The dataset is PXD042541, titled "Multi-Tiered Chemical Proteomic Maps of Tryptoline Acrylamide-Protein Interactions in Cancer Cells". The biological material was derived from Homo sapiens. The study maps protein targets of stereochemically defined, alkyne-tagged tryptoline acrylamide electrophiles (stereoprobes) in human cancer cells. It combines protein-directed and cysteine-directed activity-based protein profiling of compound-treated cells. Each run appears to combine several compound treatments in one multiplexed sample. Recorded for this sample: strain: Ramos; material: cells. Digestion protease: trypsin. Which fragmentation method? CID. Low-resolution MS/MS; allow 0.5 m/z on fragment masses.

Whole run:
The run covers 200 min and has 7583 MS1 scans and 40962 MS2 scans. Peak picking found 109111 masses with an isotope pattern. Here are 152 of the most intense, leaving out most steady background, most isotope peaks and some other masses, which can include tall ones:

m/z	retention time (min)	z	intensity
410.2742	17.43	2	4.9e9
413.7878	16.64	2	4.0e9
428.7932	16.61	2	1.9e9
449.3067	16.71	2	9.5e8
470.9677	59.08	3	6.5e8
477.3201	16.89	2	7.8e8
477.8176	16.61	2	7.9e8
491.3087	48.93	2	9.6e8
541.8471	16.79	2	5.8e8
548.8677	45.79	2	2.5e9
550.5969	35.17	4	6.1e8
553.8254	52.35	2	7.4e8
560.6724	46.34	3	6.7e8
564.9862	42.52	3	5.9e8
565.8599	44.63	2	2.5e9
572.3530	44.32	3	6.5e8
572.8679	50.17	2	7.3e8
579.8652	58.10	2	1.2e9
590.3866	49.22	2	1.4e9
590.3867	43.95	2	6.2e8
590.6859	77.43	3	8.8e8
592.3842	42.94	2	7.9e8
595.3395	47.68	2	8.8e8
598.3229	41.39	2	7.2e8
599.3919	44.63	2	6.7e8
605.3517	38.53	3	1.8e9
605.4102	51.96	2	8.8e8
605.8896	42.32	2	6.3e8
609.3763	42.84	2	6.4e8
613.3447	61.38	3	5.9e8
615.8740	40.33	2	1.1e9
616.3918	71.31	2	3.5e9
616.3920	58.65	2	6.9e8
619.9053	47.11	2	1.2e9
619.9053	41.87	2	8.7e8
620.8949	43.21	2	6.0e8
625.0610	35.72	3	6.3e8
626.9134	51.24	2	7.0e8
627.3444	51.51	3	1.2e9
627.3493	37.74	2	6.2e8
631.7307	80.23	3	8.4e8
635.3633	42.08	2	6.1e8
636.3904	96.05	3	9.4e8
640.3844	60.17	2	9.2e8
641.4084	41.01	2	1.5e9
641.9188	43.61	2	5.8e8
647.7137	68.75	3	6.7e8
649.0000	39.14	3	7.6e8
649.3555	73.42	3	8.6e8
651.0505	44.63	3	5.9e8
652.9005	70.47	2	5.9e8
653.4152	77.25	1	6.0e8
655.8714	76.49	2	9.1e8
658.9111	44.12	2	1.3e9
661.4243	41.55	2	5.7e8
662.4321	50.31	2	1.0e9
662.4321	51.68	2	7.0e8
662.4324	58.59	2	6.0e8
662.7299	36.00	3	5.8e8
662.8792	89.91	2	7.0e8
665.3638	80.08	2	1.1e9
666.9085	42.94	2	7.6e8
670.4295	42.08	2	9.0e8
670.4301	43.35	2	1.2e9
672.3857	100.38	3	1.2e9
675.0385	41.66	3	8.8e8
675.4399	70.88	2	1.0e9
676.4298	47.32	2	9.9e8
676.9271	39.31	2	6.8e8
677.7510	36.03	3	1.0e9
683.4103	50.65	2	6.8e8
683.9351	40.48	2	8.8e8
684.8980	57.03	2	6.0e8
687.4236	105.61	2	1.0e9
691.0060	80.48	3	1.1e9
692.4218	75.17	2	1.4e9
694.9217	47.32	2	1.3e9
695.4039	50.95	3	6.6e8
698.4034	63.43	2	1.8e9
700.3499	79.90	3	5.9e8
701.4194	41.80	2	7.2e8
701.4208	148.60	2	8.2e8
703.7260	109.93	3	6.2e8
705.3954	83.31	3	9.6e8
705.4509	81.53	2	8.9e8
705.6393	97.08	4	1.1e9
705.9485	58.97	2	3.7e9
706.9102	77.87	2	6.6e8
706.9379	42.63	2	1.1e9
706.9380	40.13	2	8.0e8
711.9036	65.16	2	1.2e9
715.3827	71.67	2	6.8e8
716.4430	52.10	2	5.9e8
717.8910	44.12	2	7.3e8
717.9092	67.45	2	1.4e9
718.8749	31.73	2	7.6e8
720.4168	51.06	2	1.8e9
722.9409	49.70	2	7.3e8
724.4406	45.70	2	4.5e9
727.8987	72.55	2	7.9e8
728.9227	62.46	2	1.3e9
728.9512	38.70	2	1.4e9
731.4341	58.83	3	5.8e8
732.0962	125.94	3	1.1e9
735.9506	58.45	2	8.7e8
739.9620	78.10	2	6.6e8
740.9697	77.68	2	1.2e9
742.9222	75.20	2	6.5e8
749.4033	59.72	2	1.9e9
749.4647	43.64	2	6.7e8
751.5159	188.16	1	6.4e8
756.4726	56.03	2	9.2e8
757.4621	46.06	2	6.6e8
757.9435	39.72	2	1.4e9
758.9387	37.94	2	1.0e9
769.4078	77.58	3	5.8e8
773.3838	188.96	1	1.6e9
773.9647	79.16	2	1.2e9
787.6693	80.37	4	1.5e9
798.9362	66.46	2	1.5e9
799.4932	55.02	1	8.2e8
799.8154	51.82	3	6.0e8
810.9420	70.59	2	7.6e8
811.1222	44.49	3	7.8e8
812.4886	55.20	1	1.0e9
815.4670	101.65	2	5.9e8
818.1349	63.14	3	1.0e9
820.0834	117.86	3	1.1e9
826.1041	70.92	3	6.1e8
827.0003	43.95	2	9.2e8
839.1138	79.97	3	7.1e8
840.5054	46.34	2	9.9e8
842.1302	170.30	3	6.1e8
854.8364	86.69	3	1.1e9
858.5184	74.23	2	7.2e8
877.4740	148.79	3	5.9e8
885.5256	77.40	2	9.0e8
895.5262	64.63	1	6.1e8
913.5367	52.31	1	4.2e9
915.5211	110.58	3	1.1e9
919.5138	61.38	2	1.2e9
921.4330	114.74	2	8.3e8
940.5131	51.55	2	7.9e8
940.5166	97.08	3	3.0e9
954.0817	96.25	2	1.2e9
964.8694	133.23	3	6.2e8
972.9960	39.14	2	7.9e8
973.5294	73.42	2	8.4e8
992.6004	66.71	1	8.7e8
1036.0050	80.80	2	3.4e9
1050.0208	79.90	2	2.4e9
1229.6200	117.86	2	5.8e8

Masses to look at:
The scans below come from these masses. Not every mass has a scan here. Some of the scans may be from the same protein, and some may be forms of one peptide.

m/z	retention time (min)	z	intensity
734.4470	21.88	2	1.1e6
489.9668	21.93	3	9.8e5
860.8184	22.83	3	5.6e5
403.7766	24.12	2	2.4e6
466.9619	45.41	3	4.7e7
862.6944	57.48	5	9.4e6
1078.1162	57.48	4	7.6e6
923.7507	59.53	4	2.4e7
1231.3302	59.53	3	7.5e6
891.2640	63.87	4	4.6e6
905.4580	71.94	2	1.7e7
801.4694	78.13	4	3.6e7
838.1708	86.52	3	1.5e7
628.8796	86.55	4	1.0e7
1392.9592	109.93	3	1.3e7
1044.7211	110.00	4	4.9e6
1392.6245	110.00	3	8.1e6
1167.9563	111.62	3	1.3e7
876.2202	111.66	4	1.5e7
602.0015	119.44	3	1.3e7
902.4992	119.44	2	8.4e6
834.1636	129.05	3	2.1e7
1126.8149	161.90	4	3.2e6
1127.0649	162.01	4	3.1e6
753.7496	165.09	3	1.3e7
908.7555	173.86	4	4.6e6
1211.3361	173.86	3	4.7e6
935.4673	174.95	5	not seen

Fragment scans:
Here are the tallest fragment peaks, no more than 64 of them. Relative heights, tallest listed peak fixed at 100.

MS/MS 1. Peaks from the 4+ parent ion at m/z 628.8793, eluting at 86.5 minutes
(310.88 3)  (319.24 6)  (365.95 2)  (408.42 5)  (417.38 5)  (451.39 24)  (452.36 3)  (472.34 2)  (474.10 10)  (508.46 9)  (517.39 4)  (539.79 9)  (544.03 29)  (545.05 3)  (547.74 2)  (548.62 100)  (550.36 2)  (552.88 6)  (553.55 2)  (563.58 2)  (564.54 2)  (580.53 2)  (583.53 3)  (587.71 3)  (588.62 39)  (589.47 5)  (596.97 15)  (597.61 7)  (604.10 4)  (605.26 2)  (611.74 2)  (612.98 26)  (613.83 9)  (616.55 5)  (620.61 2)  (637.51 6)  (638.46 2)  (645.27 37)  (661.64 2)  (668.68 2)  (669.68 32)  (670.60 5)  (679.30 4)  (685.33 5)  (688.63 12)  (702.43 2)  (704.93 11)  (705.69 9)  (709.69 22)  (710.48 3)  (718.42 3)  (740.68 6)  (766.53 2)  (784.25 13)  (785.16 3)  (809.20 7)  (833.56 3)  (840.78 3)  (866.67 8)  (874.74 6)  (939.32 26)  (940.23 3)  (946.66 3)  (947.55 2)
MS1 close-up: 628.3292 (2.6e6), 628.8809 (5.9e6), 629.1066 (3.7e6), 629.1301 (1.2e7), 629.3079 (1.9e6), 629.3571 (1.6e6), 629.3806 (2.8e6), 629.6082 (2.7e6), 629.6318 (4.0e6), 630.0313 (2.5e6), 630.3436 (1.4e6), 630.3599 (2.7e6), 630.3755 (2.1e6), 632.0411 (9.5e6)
Ion assignments:
- y1 +K[TMTpro], 451.39
- y4++ +PDK[TMTpro], 548.62
- y5++ +E, 612.98
- y6++ +I, 669.68
- y7++ +A, 704.93
- y8++ +A, 740.68
- y9++ +S, 784.25
- b5, 833.56
- b6 +I, 946.66
- b9++ +SAA, 588.62
- b10++ +I, 645.27
- b11++ +E, 709.69
- y2-NH3, 866.67
- b4-H2O, 702.43
- b7-H2O++, 508.46
- b8-H2O++, 544.03
- y1 isotope, 452.36
- b6 isotope, 947.55
Assignment: [TMTpro]-EAQSLISAAIEPDK[TMTpro]K[TMTpro]
Reliability: 0.99
Next best: n/a
Source protein: Serine/arginine-rich splicing factor 11 (SRSF11, Q05519)

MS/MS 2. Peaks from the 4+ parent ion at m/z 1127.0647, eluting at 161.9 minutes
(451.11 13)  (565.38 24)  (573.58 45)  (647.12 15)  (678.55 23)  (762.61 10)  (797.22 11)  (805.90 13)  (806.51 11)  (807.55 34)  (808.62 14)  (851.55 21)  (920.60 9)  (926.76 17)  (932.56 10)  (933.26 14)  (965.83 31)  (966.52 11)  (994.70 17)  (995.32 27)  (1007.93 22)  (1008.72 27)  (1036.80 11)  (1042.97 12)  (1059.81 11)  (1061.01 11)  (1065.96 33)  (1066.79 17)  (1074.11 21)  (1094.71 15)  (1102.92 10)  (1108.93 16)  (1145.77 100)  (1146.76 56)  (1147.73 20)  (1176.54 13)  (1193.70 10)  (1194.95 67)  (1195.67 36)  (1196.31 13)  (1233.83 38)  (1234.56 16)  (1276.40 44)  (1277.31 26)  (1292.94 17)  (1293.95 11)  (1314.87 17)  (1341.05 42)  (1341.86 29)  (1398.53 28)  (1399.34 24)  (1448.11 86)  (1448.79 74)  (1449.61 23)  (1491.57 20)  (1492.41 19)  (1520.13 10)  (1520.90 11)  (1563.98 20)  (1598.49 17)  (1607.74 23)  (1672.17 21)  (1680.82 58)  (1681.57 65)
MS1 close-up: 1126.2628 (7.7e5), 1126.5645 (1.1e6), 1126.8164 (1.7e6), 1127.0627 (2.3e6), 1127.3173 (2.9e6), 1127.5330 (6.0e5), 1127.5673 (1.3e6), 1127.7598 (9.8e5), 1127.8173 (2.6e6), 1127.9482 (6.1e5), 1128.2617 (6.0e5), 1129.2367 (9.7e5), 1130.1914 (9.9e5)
Ion assignments:
- y2 +NK[TMTpro], 565.38
- y3 +I, 678.55
- y4 +E, 807.55
- y5 +I, 920.60
- y7 +PQ, 1145.77
- y7++, 573.58
- y8 +F, 1292.94
- y8++, 647.12
- b16++, 1008.72
- b17++ +D, 1065.96
- b19++ +EE, 1194.95
- b21++ +YE, 1341.05
- b23++ +DV, 1448.11
- b25++ +SG, 1520.13
- b26++ +S, 1563.98
- b28++ +SF, 1680.82
- b27-H2O++, 1598.49
- b5 or y11++, 762.61
- y4 isotope, 808.62
- y7 isotope, 1146.76
- y8 isotope, 1293.95
Assignment: [TMTpro]-GTISVGVDATDLFDR[Deamidated]YDEEYEDVSGSSFPQIEINK[TMTpro]
Reliability: 0.50
Next best: none of these, 0.50
Source protein: DnaJ homolog subfamily C member 11 (DNAJC11, Q9NVH1), if the peptide is right

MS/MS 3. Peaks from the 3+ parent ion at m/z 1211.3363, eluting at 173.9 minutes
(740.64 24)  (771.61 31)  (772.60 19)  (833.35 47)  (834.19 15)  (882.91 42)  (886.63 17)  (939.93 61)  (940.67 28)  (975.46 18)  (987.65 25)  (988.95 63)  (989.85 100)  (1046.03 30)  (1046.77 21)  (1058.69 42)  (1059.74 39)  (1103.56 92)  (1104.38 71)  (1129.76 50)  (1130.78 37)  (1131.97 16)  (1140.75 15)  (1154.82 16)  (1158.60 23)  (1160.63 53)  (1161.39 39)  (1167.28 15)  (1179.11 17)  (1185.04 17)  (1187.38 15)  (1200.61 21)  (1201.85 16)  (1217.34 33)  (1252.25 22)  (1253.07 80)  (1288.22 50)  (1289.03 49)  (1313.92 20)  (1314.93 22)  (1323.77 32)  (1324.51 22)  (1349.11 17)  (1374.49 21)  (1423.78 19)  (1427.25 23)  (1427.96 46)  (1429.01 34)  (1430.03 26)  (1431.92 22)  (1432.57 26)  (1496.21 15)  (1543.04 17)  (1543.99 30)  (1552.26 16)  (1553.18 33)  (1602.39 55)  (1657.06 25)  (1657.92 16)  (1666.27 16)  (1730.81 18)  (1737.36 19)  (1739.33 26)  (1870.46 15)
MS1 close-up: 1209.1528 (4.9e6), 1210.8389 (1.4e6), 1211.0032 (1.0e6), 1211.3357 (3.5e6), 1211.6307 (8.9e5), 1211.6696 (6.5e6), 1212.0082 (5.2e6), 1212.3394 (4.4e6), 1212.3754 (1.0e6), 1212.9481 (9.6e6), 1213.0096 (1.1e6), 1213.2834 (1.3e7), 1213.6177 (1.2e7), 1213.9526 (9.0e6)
Ion assignments:
- y6, 771.61
- y7 +D, 886.63
- y8 +T, 987.65
- y9 +A, 1058.69
- y10 +A, 1129.76
- y11 +A, 1200.61
- y12 +L, 1313.92
- y13 +N, 1427.96
- b9++, 833.35
- b10++ +V, 882.91
- b11++ +N, 939.93
- b13++ +VL, 1046.03
- b14++ +D, 1103.56
- b15++ +N, 1160.63
- b17++ +LA, 1252.25
- b18++ +A, 1288.22
- b23++, 1552.26
- y14 or b23-H2O++, 1543.04
- y6 isotope, 772.60
- y10 isotope, 1130.78
- y13 isotope, 1429.01
Assignment: [TMTpro]-ELQK[TMTpro]LEEGEVNVLDNLAAATDQLVQQR
Reliability: 0.99
Next best: n/a
Source protein: E3 ubiquitin-protein ligase TRIM22 (TRIM22, Q8IYM9)

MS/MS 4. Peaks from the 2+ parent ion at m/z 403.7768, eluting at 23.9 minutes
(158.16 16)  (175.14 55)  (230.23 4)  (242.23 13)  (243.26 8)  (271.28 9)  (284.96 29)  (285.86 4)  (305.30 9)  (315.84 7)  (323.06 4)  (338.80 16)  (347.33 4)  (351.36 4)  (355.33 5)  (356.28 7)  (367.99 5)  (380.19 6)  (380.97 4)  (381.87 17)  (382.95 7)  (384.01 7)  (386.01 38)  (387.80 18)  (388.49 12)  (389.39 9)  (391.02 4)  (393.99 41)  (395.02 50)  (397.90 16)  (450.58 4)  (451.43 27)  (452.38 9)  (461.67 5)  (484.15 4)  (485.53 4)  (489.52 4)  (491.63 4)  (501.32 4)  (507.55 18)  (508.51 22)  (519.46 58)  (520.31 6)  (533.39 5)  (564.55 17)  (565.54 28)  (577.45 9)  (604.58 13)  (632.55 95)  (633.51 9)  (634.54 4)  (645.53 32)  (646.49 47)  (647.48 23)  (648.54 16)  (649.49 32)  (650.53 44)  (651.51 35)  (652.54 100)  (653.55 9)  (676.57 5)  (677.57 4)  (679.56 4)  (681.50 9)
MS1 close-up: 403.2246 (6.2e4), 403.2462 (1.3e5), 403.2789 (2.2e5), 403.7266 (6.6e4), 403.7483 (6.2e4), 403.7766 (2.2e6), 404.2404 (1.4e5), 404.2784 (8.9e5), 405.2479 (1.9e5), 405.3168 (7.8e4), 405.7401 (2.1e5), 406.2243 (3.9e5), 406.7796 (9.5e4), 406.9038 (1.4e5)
Ion assignments: none
Assignment: no peptide assigned

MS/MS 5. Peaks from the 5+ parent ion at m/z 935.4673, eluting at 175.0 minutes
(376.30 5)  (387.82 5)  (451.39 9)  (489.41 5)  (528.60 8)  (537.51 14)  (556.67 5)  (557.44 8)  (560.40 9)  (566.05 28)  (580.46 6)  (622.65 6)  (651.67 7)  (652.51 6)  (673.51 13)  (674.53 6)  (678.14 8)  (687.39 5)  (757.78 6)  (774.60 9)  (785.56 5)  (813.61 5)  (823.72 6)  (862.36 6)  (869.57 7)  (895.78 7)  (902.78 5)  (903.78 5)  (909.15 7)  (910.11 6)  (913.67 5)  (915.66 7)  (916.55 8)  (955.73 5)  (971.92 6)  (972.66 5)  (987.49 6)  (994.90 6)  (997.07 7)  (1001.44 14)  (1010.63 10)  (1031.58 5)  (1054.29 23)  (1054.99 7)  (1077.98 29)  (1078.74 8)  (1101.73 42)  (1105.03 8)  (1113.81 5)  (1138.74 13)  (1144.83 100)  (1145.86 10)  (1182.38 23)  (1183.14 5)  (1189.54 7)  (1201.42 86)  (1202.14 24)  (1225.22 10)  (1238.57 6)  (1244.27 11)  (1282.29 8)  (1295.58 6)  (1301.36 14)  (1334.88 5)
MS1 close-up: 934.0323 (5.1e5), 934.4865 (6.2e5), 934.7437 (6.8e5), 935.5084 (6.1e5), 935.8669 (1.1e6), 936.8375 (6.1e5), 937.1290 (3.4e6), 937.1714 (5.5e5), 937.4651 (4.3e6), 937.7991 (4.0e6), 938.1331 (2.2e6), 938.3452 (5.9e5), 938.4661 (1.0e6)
Ion assignments:
- y27+++, 1054.29
- y28+++ +A, 1077.98
- b1 +[TMTpro]-A, 376.30
- b2 +L, 489.41
- b3 +A, 560.40
- b4 +L, 673.51
- b5 +T, 774.60
- b8++ +GNQ, 537.51
- b9++ +G, 566.05
- b6-H2O, 813.61
- b4 isotope, 674.53
Assignment: [TMTpro]-ALALTGNQGIEAAMDWLMEHEDDPDVDEPLETPLGHILGR
Reliability: 0.90
Next best: n/a
Source protein: UBX domain-containing protein 1 (UBXN1, Q04323)

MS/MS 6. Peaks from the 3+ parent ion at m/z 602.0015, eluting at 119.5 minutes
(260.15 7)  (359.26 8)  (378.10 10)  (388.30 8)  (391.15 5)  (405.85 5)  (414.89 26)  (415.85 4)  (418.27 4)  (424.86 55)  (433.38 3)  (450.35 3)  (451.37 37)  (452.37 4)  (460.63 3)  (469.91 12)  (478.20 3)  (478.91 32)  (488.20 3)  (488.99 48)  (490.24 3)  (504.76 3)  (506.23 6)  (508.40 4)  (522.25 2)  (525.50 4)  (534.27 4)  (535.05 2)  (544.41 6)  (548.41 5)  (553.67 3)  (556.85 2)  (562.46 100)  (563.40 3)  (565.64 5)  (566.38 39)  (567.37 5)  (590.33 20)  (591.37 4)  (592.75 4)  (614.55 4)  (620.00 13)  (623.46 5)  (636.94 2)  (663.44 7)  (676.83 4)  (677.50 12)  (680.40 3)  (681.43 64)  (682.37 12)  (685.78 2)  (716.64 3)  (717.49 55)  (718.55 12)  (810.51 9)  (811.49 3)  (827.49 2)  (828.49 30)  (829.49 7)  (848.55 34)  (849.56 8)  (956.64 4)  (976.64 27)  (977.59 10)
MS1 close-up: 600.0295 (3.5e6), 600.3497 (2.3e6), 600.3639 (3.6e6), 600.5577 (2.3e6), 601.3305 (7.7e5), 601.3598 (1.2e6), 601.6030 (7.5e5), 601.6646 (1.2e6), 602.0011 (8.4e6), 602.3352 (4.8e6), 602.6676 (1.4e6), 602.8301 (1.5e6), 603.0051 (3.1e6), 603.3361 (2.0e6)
Ion assignments:
- y1 +K[TMTpro], 451.37
- y2 +D, 566.38
- y3 +D, 681.43
- y4 +F, 828.49
- y4++, 414.89
- y5 +Q, 956.64
- y5++, 478.91
- y6++ +M, 544.41
- b1 +[TMTpro]-I, 418.27
- b4 +ADL, 717.49
- b4++, 359.26
- b5 +M, 848.55
- b5++, 424.86
- b6 +Q, 976.64
- b6++, 488.99
- b7++ +F, 562.46
- b8++ +D, 620.00
- b9++ +D, 677.50
- y1-H2O, 433.38
- y2-H2O, 548.41
- y3-H2O, 663.44
- y4-H2O, 810.51
- y5-H2O++, 469.91
- y1 isotope, 452.37
- y2 isotope, 567.37
- y3 isotope, 682.37
- b4 isotope, 718.55
- y4 isotope, 829.49
- b5 isotope, 849.56
- b6 isotope, 977.59
Assignment: [TMTpro]-IADLMQFDDK[TMTpro]
Reliability: 0.99
Next best: n/a
Source protein: Rho GTPase-activating protein 19 (ARHGAP19, Q14CB8)

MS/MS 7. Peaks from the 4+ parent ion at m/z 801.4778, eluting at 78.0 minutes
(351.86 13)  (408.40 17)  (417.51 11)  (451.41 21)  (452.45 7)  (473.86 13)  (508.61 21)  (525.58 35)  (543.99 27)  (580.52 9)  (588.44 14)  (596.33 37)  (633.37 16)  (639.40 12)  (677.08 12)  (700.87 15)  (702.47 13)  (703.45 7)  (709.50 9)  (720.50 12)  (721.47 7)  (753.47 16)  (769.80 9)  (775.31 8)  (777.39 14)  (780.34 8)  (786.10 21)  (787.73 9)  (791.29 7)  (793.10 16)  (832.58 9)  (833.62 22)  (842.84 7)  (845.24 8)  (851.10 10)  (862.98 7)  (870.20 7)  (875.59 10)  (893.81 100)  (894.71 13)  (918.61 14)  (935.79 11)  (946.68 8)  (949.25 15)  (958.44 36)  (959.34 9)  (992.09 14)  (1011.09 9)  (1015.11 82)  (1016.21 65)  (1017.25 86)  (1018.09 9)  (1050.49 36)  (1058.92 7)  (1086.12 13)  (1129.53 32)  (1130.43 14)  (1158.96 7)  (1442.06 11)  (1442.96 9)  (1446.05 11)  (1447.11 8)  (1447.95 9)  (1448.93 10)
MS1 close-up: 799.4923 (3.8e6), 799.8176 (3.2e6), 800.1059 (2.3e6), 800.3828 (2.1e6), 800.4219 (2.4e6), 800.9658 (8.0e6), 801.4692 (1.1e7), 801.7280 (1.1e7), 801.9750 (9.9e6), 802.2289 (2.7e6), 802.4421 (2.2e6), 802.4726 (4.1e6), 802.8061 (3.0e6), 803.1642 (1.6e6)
Against scan 1, this peptide measures about 690.39 Da heavier. Recurring here: scan 1's b5, b6, b9++ and y1. Shifted by that mass, divided by the ion's charge: scan 1's y4++ to 893.81 (y7++ here), y5++ to 958.44 (y8++ here), y6++ to 1015.11 (y9++ here), y7++ to 1050.49 (y10++ here), y8++ to 1086.12 (y11++ here).
Ion assignments:
- y1 +K[TMTpro], 451.41
- y2 +E, 580.52
- y3 +E, 709.50
- y5++ +K[TMTpro]K[TMTpro], 787.73
- y6++ +D, 845.24
- y7++ +P, 893.81
- y8++ +E, 958.44
- y9++ +I, 1015.11
- y9+++, 677.08
- y10++ +A, 1050.49
- y11++ +A, 1086.12
- y12++ +S, 1129.53
- y12+++, 753.47
- y13+++ +I, 791.29
- b3 +[TMTpro]-EAQ, 633.37
- b4 +S, 720.50
- b5 +L, 833.62
- b6 +I, 946.68
- b9++ +SAA, 588.44
- b16+++, 875.59
- b4-H2O, 702.47
- y1 isotope, 452.45
- b4 isotope, 721.47
Assignment: [TMTpro]-EAQSLISAAIEPDK[TMTpro]K[TMTpro]EEK[TMTpro]
Reliability: 0.99
Next best: n/a
Source protein: Serine/arginine-rich splicing factor 11 (SRSF11, Q05519)

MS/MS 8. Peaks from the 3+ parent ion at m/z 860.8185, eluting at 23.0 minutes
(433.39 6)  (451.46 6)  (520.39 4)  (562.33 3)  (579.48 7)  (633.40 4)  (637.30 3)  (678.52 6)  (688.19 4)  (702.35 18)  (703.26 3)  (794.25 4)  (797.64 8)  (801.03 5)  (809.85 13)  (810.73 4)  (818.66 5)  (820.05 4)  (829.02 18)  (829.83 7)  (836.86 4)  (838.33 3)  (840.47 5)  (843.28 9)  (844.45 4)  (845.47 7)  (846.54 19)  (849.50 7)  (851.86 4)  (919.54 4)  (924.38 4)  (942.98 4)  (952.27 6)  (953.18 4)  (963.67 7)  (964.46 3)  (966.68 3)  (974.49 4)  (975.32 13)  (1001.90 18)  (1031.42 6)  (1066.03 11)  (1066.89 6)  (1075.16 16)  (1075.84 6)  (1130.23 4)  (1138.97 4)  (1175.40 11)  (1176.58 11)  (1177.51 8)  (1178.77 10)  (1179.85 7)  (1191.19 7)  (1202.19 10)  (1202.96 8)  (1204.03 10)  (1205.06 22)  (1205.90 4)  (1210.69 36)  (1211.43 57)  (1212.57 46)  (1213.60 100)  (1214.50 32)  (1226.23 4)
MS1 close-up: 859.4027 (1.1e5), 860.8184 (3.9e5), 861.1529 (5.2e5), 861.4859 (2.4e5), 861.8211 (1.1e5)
Ion assignments:
- y1 +K[TMTpro], 451.46
- y2 +Q, 579.48
- y3 +V, 678.52
- y8, 1178.77
- y12++, 809.85
- y15++ +TQT, 974.49
- b2 +[TMTpro]-QS, 520.39
- b3 +L, 633.40
- b6 +TQT, 963.67
- b10++, 702.35
- b16++, 1001.90
- b5-NH3, 845.47
- y8 isotope, 1179.85
Assignment: [TMTpro]-QSLTQTPGREPSTSQVQK[TMTpro]
Reliability: 0.99
Next best: n/a
Source protein: Rho GTPase-activating protein 19 (ARHGAP19, Q14CB8)

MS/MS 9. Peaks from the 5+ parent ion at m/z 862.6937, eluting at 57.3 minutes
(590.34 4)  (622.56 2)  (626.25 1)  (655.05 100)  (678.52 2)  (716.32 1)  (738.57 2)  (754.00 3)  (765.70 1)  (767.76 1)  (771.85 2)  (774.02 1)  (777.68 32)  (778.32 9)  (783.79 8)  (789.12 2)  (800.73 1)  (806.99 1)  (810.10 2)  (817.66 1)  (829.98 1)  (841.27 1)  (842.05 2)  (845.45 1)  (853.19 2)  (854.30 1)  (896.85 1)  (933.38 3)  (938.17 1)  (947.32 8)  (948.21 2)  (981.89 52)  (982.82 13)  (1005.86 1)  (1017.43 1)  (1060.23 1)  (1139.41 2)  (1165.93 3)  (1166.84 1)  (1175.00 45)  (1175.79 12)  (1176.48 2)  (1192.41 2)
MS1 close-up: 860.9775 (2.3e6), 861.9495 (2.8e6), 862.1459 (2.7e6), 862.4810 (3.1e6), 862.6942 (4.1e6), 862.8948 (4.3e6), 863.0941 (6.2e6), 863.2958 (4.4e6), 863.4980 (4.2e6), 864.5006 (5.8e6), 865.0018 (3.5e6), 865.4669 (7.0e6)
Ion assignments:
- y13++, 933.38
- y14++ +P, 981.89
- b9++, 738.57
- b14++, 947.32
- b19++, 1175.00
Assignment: [TMTpro]-EEGK[TMTpro]GPVAVTGASTPEGTAPPPPAAPAPPK[TMTpro]GEK[TMTpro]
Reliability: 0.90
Next best: n/a
Source protein: Nonsense-mediated mRNA decay factor SMG9 (SMG9, Q9H0W8)

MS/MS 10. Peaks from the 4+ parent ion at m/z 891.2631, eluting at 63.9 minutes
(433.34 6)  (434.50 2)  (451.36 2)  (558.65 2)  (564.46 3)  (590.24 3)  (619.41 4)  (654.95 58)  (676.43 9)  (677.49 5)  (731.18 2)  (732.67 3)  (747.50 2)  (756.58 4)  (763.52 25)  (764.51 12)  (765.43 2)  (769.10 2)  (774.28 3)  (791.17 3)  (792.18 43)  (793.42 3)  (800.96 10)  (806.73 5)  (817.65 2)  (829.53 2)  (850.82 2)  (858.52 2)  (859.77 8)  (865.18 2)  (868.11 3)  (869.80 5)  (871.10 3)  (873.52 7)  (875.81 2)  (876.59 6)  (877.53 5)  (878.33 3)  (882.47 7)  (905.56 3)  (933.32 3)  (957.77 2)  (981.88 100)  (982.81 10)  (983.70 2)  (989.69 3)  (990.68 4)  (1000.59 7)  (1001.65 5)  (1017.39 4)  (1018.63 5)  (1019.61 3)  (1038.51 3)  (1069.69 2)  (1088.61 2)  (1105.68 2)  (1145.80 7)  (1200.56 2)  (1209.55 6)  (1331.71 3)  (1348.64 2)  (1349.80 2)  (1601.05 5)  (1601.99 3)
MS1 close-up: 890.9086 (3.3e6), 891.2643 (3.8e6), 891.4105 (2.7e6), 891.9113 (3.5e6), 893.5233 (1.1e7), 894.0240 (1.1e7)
Ion assignments:
- y1 +K[TMTpro], 451.36
- y4 +K[TMTpro]GE, 1069.69
- y14++, 981.88
- y14+++, 654.95
- y15++ +A, 1017.39
- b6, 829.53
- b8 +GA, 957.77
- b10 +ST, 1145.80
- b15++, 800.96
- y1-H2O, 433.34
- y3-H2O, 619.41
- b15-H2O++, 792.18
- y1-H2O isotope, 434.50
Assignment: [TMTpro]-GPVAVTGASTPEGTAPPPPAAPAPPK[TMTpro]GEK[TMTpro]
Reliability: 0.90
Next best: n/a
Source protein: Nonsense-mediated mRNA decay factor SMG9 (SMG9, Q9H0W8)

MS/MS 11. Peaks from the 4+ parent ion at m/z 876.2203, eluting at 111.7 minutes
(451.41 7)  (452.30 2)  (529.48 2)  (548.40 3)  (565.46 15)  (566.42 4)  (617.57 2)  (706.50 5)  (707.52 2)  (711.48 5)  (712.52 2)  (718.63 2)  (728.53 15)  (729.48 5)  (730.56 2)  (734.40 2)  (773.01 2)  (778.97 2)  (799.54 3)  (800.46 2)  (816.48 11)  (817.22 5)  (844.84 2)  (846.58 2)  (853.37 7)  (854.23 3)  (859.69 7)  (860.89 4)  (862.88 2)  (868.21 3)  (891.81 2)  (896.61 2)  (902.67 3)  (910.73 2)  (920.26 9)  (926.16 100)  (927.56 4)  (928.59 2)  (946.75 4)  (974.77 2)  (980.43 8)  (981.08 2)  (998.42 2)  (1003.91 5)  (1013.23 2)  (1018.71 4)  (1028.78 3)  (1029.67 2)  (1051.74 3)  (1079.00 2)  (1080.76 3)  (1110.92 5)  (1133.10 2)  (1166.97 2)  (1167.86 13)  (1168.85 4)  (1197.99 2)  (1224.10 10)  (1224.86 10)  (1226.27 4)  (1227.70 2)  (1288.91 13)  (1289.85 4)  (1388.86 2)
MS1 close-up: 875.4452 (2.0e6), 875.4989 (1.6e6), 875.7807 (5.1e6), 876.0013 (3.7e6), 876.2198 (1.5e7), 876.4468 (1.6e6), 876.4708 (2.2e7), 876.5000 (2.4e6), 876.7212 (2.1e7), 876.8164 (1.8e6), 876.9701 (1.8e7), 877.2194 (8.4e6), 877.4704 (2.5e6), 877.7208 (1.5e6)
Ion assignments:
- y1 +K[TMTpro], 451.41
- y2 +N, 565.46
- y3 +Y, 728.53
- y4 +A, 799.54
- y5 +Q, 927.56
- b7, 1018.71
- b17++, 1028.78
- b20++ +YNL, 1224.10
- y2-NH3, 548.40
- y3-NH3, 711.48
- y1 isotope, 452.30
- y2 isotope, 566.42
- y3-NH3 isotope, 712.52
- y3 isotope, 729.48
- y5 isotope, 928.59
Assignment: [TMTpro]-ELPGSTELTGSTNLITHYNLEQAYNK[TMTpro]
Reliability: 0.90
Next best: n/a
Source protein: Mediator of RNA polymerase II transcription subunit 19 (MED19, A0JLT2)

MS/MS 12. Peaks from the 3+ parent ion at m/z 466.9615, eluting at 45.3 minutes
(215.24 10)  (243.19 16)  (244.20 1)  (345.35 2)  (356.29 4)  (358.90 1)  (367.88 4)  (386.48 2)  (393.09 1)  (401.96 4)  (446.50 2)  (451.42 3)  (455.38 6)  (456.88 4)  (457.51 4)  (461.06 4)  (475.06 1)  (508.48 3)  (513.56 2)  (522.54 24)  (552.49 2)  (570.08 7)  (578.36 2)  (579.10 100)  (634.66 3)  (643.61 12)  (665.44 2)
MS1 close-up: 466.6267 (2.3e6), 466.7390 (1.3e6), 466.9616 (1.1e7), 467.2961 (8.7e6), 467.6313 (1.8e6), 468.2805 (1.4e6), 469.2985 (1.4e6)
Ion assignments:
- y1 +K[TMTpro], 451.42
- y4++ +IHT, 401.96
- y6++ +LQ, 522.54
- y7++ +I, 579.10
- y8++ +E, 643.61
- b2 +LE, 243.19
- b3 +I, 356.29
- a2, 215.24
Assignment: LEILQIHTK[TMTpro]
Reliability: 0.99
Next best: n/a
Source protein: Transitional endoplasmic reticulum ATPase (VCP, P55072)

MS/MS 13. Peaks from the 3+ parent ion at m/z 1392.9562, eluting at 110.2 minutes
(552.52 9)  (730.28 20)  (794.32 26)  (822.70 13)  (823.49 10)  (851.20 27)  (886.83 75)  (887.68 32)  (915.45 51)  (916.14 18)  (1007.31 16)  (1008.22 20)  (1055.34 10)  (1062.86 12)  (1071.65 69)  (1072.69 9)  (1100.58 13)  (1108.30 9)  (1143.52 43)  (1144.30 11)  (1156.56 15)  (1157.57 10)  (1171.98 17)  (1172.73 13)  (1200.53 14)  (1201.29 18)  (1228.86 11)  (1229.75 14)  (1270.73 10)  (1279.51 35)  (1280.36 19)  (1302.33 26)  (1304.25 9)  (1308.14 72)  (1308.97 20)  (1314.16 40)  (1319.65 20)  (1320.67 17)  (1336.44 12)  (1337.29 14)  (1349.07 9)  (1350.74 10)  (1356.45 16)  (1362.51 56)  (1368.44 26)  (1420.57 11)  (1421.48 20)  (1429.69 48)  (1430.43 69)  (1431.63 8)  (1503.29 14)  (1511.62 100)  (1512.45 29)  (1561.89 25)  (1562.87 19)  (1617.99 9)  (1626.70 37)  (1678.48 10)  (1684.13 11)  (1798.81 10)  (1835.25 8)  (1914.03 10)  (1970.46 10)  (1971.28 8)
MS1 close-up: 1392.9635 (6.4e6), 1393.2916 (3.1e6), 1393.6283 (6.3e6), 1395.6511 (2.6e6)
Ion assignments:
- y9, 1055.34
- y10 +T, 1156.56
- y11 +Y, 1319.65
- y38++, 1835.25
- b11++, 730.28
- b15++, 886.83
- b16++ +G, 915.45
- b19++ +PSQ, 1071.65
- b21++ +GS, 1143.52
- b22++ +G, 1171.98
- b23++ +G, 1200.53
- b25++ +GT, 1279.51
- b26++ +G, 1308.14
- b27++ +G, 1336.44
- b29++ +SV, 1429.69
- b30++ +Y, 1511.62
- b31++ +T, 1561.89
- b32++ +E, 1626.70
- b33++ +D, 1684.13
- y7-NH3 or b12++, 794.32
- b9-H2O or b25-H2O++, 1270.73
- y10 isotope, 1157.57
- y11 isotope, 1320.67
Assignment: [TMTpro]-GFGSFR[Deamidated]FPSGNQGGAGPSQGSGGGTGGSVYTEDNDDDLYG
Reliability: 0.55
Next best: [TMTpro]-GFGSFRFPSGN[Deamidated]QGGAGPSQGSGGGTGGSVYTEDNDDDLYG, 0.30; [TMTpro]-GFGSFRFPSGNQ[Deamidated]GGAGPSQGSGGGTGGSVYTEDNDDDLYG, 0.05; none of these, 0.10
The fragments leave the site open.
Source protein: Transitional endoplasmic reticulum ATPase (VCP, P55072)

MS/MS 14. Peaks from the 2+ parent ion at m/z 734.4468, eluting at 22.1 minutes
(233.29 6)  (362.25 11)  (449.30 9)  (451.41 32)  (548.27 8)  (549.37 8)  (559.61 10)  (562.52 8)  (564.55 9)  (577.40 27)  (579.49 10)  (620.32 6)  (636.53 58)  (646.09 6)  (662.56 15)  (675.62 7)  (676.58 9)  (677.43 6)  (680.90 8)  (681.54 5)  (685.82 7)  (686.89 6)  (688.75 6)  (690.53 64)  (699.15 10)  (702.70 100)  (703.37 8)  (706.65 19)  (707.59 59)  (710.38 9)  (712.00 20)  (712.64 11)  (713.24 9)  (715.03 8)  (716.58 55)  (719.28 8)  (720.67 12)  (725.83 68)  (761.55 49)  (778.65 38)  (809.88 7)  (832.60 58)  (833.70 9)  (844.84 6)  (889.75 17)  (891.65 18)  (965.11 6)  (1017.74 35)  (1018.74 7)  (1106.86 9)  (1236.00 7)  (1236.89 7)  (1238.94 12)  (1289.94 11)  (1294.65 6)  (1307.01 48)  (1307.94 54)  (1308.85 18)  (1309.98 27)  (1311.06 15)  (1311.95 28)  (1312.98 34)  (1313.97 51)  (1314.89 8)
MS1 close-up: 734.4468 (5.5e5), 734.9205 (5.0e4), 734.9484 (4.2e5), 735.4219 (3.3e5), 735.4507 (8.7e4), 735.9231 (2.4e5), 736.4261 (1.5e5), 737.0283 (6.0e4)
Ion assignments:
- y1 +K[TMTpro], 451.41
- y2 +Q, 579.49
- y3 +G, 636.53
- y4 +A, 707.59
- y5 +A, 778.65
- y6 +L, 891.65
- y8 +SQ, 1106.86
- b1 +[TMTpro]-G, 362.25
- b2 +S, 449.30
- b3 +Q, 577.40
- b4 +L, 690.53
- b5 +A, 761.55
- b6 +A, 832.60
- b7 +G, 889.75
- b8 +Q, 1017.74
- y2-NH3, 562.52
- a3, 549.37
- a4, 662.56
- precursor-H2O++, 725.83
- b6 isotope, 833.70
- b8 isotope, 1018.74
Assignment: [TMTpro]-GSQLAAGQK[TMTpro]
Reliability: 0.99
Next best: n/a
Source protein: Antigen peptide transporter 2 (TAP2, Q03519)

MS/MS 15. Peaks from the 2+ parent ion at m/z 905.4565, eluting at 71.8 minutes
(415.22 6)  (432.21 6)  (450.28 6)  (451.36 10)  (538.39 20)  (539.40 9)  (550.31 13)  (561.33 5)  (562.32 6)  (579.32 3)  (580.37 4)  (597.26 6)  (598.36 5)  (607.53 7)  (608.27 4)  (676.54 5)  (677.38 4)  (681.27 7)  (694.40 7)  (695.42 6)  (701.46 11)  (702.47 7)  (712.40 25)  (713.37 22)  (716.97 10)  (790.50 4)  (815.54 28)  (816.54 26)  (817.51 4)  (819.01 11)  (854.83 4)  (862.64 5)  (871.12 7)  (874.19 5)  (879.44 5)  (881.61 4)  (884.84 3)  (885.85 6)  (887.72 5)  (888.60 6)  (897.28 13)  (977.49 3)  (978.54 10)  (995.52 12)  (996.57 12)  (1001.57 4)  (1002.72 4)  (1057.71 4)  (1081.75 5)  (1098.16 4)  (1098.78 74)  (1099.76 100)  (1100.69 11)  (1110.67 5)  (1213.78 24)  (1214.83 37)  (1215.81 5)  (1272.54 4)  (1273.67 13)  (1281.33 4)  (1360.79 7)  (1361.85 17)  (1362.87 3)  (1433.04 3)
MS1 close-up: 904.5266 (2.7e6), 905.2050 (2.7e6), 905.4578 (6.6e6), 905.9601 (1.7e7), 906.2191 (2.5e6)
Ion assignments:
- y1 +K[TMTpro], 451.36
- y2 +S, 538.39
- y3 +Y, 701.46
- y4 +N, 815.54
- y6 +SV, 1001.57
- y7 +P, 1098.78
- y8 +D, 1213.78
- y8++, 607.53
- y9 +F, 1360.79
- b5, 450.28
- b6 +F, 597.26
- b7 +D, 712.40
- b10 +PSV, 995.52
- b12 +NY, 1272.54
- y7-NH3, 1081.75
- b5-H2O, 432.21
- b6-H2O, 579.32
- b7-H2O, 694.40
- b10-H2O, 977.49
- b10-NH3, 978.54
- precursor-NH3++, 897.28
- y2 isotope, 539.40
- y3 isotope, 702.47
Assignment: SSGFAFDPSVNYSK[TMTpro]
Reliability: 0.99
Next best: n/a
Source protein: E3 ubiquitin-protein ligase TRIM22 (TRIM22, Q8IYM9)

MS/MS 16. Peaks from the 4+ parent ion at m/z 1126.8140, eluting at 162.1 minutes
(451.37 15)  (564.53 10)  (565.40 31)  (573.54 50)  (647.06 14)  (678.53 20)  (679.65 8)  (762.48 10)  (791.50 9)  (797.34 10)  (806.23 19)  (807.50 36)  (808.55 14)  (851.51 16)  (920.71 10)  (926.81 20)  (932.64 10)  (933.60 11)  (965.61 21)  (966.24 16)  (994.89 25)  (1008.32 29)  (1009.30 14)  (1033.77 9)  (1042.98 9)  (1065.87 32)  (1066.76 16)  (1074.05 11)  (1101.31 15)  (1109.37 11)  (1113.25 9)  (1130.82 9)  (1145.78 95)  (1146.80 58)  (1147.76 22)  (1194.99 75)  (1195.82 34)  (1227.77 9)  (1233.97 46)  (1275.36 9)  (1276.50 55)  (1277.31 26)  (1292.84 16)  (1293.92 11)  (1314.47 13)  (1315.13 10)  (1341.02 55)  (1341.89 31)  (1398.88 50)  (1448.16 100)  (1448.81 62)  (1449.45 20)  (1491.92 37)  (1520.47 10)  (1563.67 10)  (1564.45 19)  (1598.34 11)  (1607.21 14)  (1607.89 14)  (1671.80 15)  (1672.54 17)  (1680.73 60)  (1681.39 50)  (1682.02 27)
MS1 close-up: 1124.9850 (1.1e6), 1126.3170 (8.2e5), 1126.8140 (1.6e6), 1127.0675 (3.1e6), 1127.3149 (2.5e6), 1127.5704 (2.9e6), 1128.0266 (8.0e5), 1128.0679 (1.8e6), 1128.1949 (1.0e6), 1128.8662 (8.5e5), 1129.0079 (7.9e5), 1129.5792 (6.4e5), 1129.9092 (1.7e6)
Ion assignments:
- y1 +K[TMTpro], 451.37
- y2 +N, 565.40
- y3 +I, 678.53
- y4 +E, 807.50
- y5 +I, 920.71
- y7 +PQ, 1145.78
- y7++, 573.54
- y8 +F, 1292.84
- y8++, 647.06
- y12++, 806.23
- b5, 762.48
- b8 +GVD, 1033.77
- b15++, 926.81
- b16++ +Y, 1008.32
- b17++ +D, 1065.87
- b19++ +EE, 1194.99
- b20++ +Y, 1276.50
- b21++ +E, 1341.02
- b23++ +DV, 1448.16
- b26++ +SGS, 1563.67
- b27++ +S, 1607.21
- b28++ +F, 1680.73
- y3 isotope, 679.65
- y4 isotope, 808.55
- y7 isotope, 1146.80
- y8 isotope, 1293.92
Assignment: [TMTpro]-GTISVGVDATDLFDRYDEEYEDVSGSSFPQIEINK[TMTpro]
Reliability: 0.99
Next best: n/a
Source protein: DnaJ homolog subfamily C member 11 (DNAJC11, Q9NVH1)

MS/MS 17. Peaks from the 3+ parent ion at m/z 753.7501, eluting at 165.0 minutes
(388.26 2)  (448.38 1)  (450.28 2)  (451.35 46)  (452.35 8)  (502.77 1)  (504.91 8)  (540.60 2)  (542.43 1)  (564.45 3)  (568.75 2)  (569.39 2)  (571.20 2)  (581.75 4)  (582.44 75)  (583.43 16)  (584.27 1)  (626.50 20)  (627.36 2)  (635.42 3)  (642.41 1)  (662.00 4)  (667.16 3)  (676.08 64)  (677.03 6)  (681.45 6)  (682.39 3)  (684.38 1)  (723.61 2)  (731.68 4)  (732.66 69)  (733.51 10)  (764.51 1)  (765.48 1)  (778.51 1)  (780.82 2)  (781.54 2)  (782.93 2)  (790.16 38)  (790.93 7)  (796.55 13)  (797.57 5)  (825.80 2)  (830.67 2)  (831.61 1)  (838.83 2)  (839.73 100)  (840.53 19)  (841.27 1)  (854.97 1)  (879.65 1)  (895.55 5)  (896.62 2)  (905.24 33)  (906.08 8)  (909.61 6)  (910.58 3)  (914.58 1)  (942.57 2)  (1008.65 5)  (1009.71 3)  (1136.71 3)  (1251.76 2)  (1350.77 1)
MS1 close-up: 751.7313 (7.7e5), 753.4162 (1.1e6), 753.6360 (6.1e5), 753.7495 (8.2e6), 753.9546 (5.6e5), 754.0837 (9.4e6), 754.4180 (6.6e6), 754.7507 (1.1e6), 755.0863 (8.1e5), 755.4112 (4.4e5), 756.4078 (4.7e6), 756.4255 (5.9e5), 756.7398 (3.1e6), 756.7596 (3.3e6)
Ion assignments:
- y1 +K[TMTpro], 451.35
- y2 +M, 582.44
- y3 +V, 681.45
- y4 +D, 796.55
- y5 +I, 909.61
- b4, 635.42
- b6 +EM, 895.55
- b8 +LQ, 1136.71
- b10 +DV, 1350.77
- b10++, 676.08
- b11++ +I, 732.66
- b12++ +D, 790.16
- b13++ +V, 839.73
- b14++ +M, 905.24
- y2-H2O, 564.45
- b9++ or y8++, 626.50
- y1 isotope, 452.35
- y2 isotope, 583.43
- y3 isotope, 682.39
- y4 isotope, 797.57
- b6 isotope, 896.62
- y5 isotope, 910.58
Assignment: [TMTpro]-GSSVEMLQDVIDVMK[TMTpro]
Reliability: 0.99
Next best: n/a
Source protein: E3 ubiquitin-protein ligase TRIM22 (TRIM22, Q8IYM9)

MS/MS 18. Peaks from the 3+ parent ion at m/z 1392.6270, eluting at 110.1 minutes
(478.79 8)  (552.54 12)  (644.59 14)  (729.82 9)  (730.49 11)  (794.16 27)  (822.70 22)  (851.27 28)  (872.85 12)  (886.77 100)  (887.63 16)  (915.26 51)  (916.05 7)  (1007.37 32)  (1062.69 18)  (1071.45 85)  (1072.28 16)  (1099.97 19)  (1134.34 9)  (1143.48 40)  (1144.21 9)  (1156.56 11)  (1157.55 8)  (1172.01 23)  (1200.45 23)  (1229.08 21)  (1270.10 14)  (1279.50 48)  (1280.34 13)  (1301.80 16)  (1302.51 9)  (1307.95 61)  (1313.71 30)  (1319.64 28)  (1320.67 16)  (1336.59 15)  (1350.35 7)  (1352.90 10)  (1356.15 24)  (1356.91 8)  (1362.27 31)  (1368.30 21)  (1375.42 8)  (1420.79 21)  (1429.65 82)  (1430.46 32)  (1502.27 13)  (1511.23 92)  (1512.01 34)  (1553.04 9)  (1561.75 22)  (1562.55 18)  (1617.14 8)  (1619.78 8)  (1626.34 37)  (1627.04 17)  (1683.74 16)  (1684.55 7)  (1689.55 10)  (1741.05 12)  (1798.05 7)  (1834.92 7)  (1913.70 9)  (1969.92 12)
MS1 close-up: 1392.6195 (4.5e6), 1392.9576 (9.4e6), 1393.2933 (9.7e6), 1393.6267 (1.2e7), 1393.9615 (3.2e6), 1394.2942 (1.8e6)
Ion assignments:
- y10, 1156.56
- y11 +Y, 1319.64
- y15, 1619.78
- b6++, 478.79
- b7++ +F, 552.54
- b9++ +PS, 644.59
- b11++ +GN, 729.82
- b13++ +QG, 822.70
- b14++ +G, 851.27
- b15++ +A, 886.77
- b16++ +G, 915.26
- b18++ +PS, 1007.37
- b19++ +Q, 1071.45
- b20++ +G, 1099.97
- b21++ +S, 1143.48
- b22++ +G, 1172.01
- b24++ +GG, 1229.08
- b25++ +T, 1279.50
- b26++ +G, 1307.95
- b27++ +G, 1336.59
- b29++ +SV, 1429.65
- b35++, 1798.05
- y11-NH3, 1302.51
- b21-H2O++, 1134.34
- b25-H2O++, 1270.10
- b12++ or y7-NH3, 794.16
- b23++ or b8, 1200.45
- b14-NH3 or b33++, 1683.74
- y10 isotope, 1157.55
- y11 isotope, 1320.67
Assignment: [TMTpro]-GFGSFRFPSGNQGGAGPSQGSGGGTGGSVYTEDNDDDLYG
Reliability: 0.99
Next best: n/a
Source protein: Transitional endoplasmic reticulum ATPase (VCP, P55072)

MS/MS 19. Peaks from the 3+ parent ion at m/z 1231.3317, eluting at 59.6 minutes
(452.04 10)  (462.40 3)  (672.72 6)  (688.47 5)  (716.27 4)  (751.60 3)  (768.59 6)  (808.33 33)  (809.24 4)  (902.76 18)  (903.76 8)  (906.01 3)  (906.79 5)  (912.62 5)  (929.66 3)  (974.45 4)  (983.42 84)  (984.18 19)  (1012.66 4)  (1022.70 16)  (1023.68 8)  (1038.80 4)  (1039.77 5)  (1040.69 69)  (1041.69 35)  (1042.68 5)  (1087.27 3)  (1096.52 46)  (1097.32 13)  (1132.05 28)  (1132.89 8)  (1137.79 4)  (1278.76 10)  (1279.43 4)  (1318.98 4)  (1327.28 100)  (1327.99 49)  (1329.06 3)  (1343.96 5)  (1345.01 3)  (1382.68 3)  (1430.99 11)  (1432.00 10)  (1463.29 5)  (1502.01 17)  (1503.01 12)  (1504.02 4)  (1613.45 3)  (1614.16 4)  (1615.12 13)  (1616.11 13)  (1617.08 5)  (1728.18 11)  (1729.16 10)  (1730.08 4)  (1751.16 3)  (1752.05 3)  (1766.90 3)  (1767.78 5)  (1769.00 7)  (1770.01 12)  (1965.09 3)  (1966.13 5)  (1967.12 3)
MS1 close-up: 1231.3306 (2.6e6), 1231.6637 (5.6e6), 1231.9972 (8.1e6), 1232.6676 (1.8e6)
Ion assignments:
- y5, 902.76
- y5++, 452.04
- y9, 1343.96
- y9++, 672.72
- y12 +PSS, 1615.12
- y12++, 808.33
- y16++, 983.42
- y18++ +PE, 1096.52
- b5, 768.59
- b7 +GS, 912.62
- b8 +Q, 1040.69
- b9 +P, 1137.79
- b13, 1502.01
- b15 +PE, 1728.18
- b19++, 1039.77
- y17-H2O++, 1038.80
- y18-H2O++, 1087.27
- b8-H2O, 1022.70
- y19++ or b21++, 1132.05
- y10 or b12, 1430.99
- y5 isotope, 903.76
- b8 isotope, 1041.69
- y9 isotope, 1345.01
- b13 isotope, 1503.01
- y12 isotope, 1616.11
- b15 isotope, 1729.16
Assignment: [TMTpro]-YGGSVGSQPPPVAPEPGPVPSSPSQEPPTK[TMTpro]R
Reliability: 0.90
Next best: n/a
Source protein: UBX domain-containing protein 1 (UBXN1, Q04323)

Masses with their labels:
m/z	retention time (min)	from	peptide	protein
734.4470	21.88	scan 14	[TMTpro]-GSQLAAGQK[TMTpro]	TAP2
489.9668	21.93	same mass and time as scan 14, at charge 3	[TMTpro]-GSQLAAGQK[TMTpro]	TAP2
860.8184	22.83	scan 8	[TMTpro]-QSLTQTPGREPSTSQVQK[TMTpro]	ARHGAP19
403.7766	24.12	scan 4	unknown	-
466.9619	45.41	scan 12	LEILQIHTK[TMTpro]	VCP
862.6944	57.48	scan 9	[TMTpro]-EEGK[TMTpro]GPVAVTGASTPEGTAPPPPAAPAPPK[TMTpro]GEK[TMTpro]	SMG9
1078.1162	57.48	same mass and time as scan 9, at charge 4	[TMTpro]-EEGK[TMTpro]GPVAVTGASTPEGTAPPPPAAPAPPK[TMTpro]GEK[TMTpro]	SMG9
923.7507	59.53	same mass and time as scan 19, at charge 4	[TMTpro]-YGGSVGSQPPPVAPEPGPVPSSPSQEPPTK[TMTpro]R	UBXN1
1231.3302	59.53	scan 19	[TMTpro]-YGGSVGSQPPPVAPEPGPVPSSPSQEPPTK[TMTpro]R	UBXN1
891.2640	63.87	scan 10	[TMTpro]-GPVAVTGASTPEGTAPPPPAAPAPPK[TMTpro]GEK[TMTpro]	SMG9
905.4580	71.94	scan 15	SSGFAFDPSVNYSK[TMTpro]	TRIM22
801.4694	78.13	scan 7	[TMTpro]-EAQSLISAAIEPDK[TMTpro]K[TMTpro]EEK[TMTpro]	SRSF11
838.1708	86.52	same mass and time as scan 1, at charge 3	[TMTpro]-EAQSLISAAIEPDK[TMTpro]K[TMTpro]	SRSF11
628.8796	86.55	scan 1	[TMTpro]-EAQSLISAAIEPDK[TMTpro]K[TMTpro]	SRSF11
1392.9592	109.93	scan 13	[TMTpro]-GFGSFR[Deamidated]FPSGNQGGAGPSQGSGGGTGGSVYTEDNDDDLYG (site uncertain)	VCP
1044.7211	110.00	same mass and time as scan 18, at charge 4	[TMTpro]-GFGSFRFPSGNQGGAGPSQGSGGGTGGSVYTEDNDDDLYG	VCP
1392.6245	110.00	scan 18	[TMTpro]-GFGSFRFPSGNQGGAGPSQGSGGGTGGSVYTEDNDDDLYG	VCP
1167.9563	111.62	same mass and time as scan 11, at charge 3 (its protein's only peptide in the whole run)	[TMTpro]-ELPGSTELTGSTNLITHYNLEQAYNK[TMTpro]	MED19 (rests on one peptide)
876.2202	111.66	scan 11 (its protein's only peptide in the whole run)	[TMTpro]-ELPGSTELTGSTNLITHYNLEQAYNK[TMTpro]	MED19 (rests on one peptide)
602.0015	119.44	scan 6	[TMTpro]-IADLMQFDDK[TMTpro]	ARHGAP19
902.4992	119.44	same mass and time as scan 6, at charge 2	[TMTpro]-IADLMQFDDK[TMTpro]	ARHGAP19
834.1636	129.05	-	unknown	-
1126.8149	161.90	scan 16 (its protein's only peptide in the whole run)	[TMTpro]-GTISVGVDATDLFDRYDEEYEDVSGSSFPQIEINK[TMTpro]	DNAJC11 (rests on one peptide)
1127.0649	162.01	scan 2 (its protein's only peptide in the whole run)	[TMTpro]-GTISVGVDATDLFDR[Deamidated]YDEEYEDVSGSSFPQIEINK[TMTpro] (only a guess)	DNAJC11, if the peptide is right (rests on one peptide)
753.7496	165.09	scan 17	[TMTpro]-GSSVEMLQDVIDVMK[TMTpro]	TRIM22
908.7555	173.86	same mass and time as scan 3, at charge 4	[TMTpro]-ELQK[TMTpro]LEEGEVNVLDNLAAATDQLVQQR	TRIM22
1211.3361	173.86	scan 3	[TMTpro]-ELQK[TMTpro]LEEGEVNVLDNLAAATDQLVQQR	TRIM22
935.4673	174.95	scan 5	[TMTpro]-ALALTGNQGIEAAMDWLMEHEDDPDVDEPLETPLGHILGR	UBXN1

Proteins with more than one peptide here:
- Scans 1 and 7: 2 peptides of Serine/arginine-rich splicing factor 11 (SRSF11, Q05519). These scans cover residues 228-245 of its 484 residues.
- Scans 3, 15 and 17: 3 peptides of E3 ubiquitin-protein ligase TRIM22 (TRIM22, Q8IYM9). These scans cover residues 201-227, 243-257 and 383-396 of its 498 residues.
- Scans 5 and 19: 2 peptides of UBX domain-containing protein 1 (UBXN1, Q04323). These scans cover residues 23-62 and 179-209 of its 297 residues.
- Scans 6 and 8: 2 peptides of Rho GTPase-activating protein 19 (ARHGAP19, Q14CB8). These scans cover residues 203-212 and 399-416 of its 494 residues.
- Scans 9 and 10: 2 peptides of Nonsense-mediated mRNA decay factor SMG9 (SMG9, Q9H0W8). These scans cover residues 105-137 of its 520 residues.
- Scans 12, 13 and 18: 2 peptides of Transitional endoplasmic reticulum ATPase (VCP, P55072). These scans cover residues 378-386 and 767-806 of its 806 residues.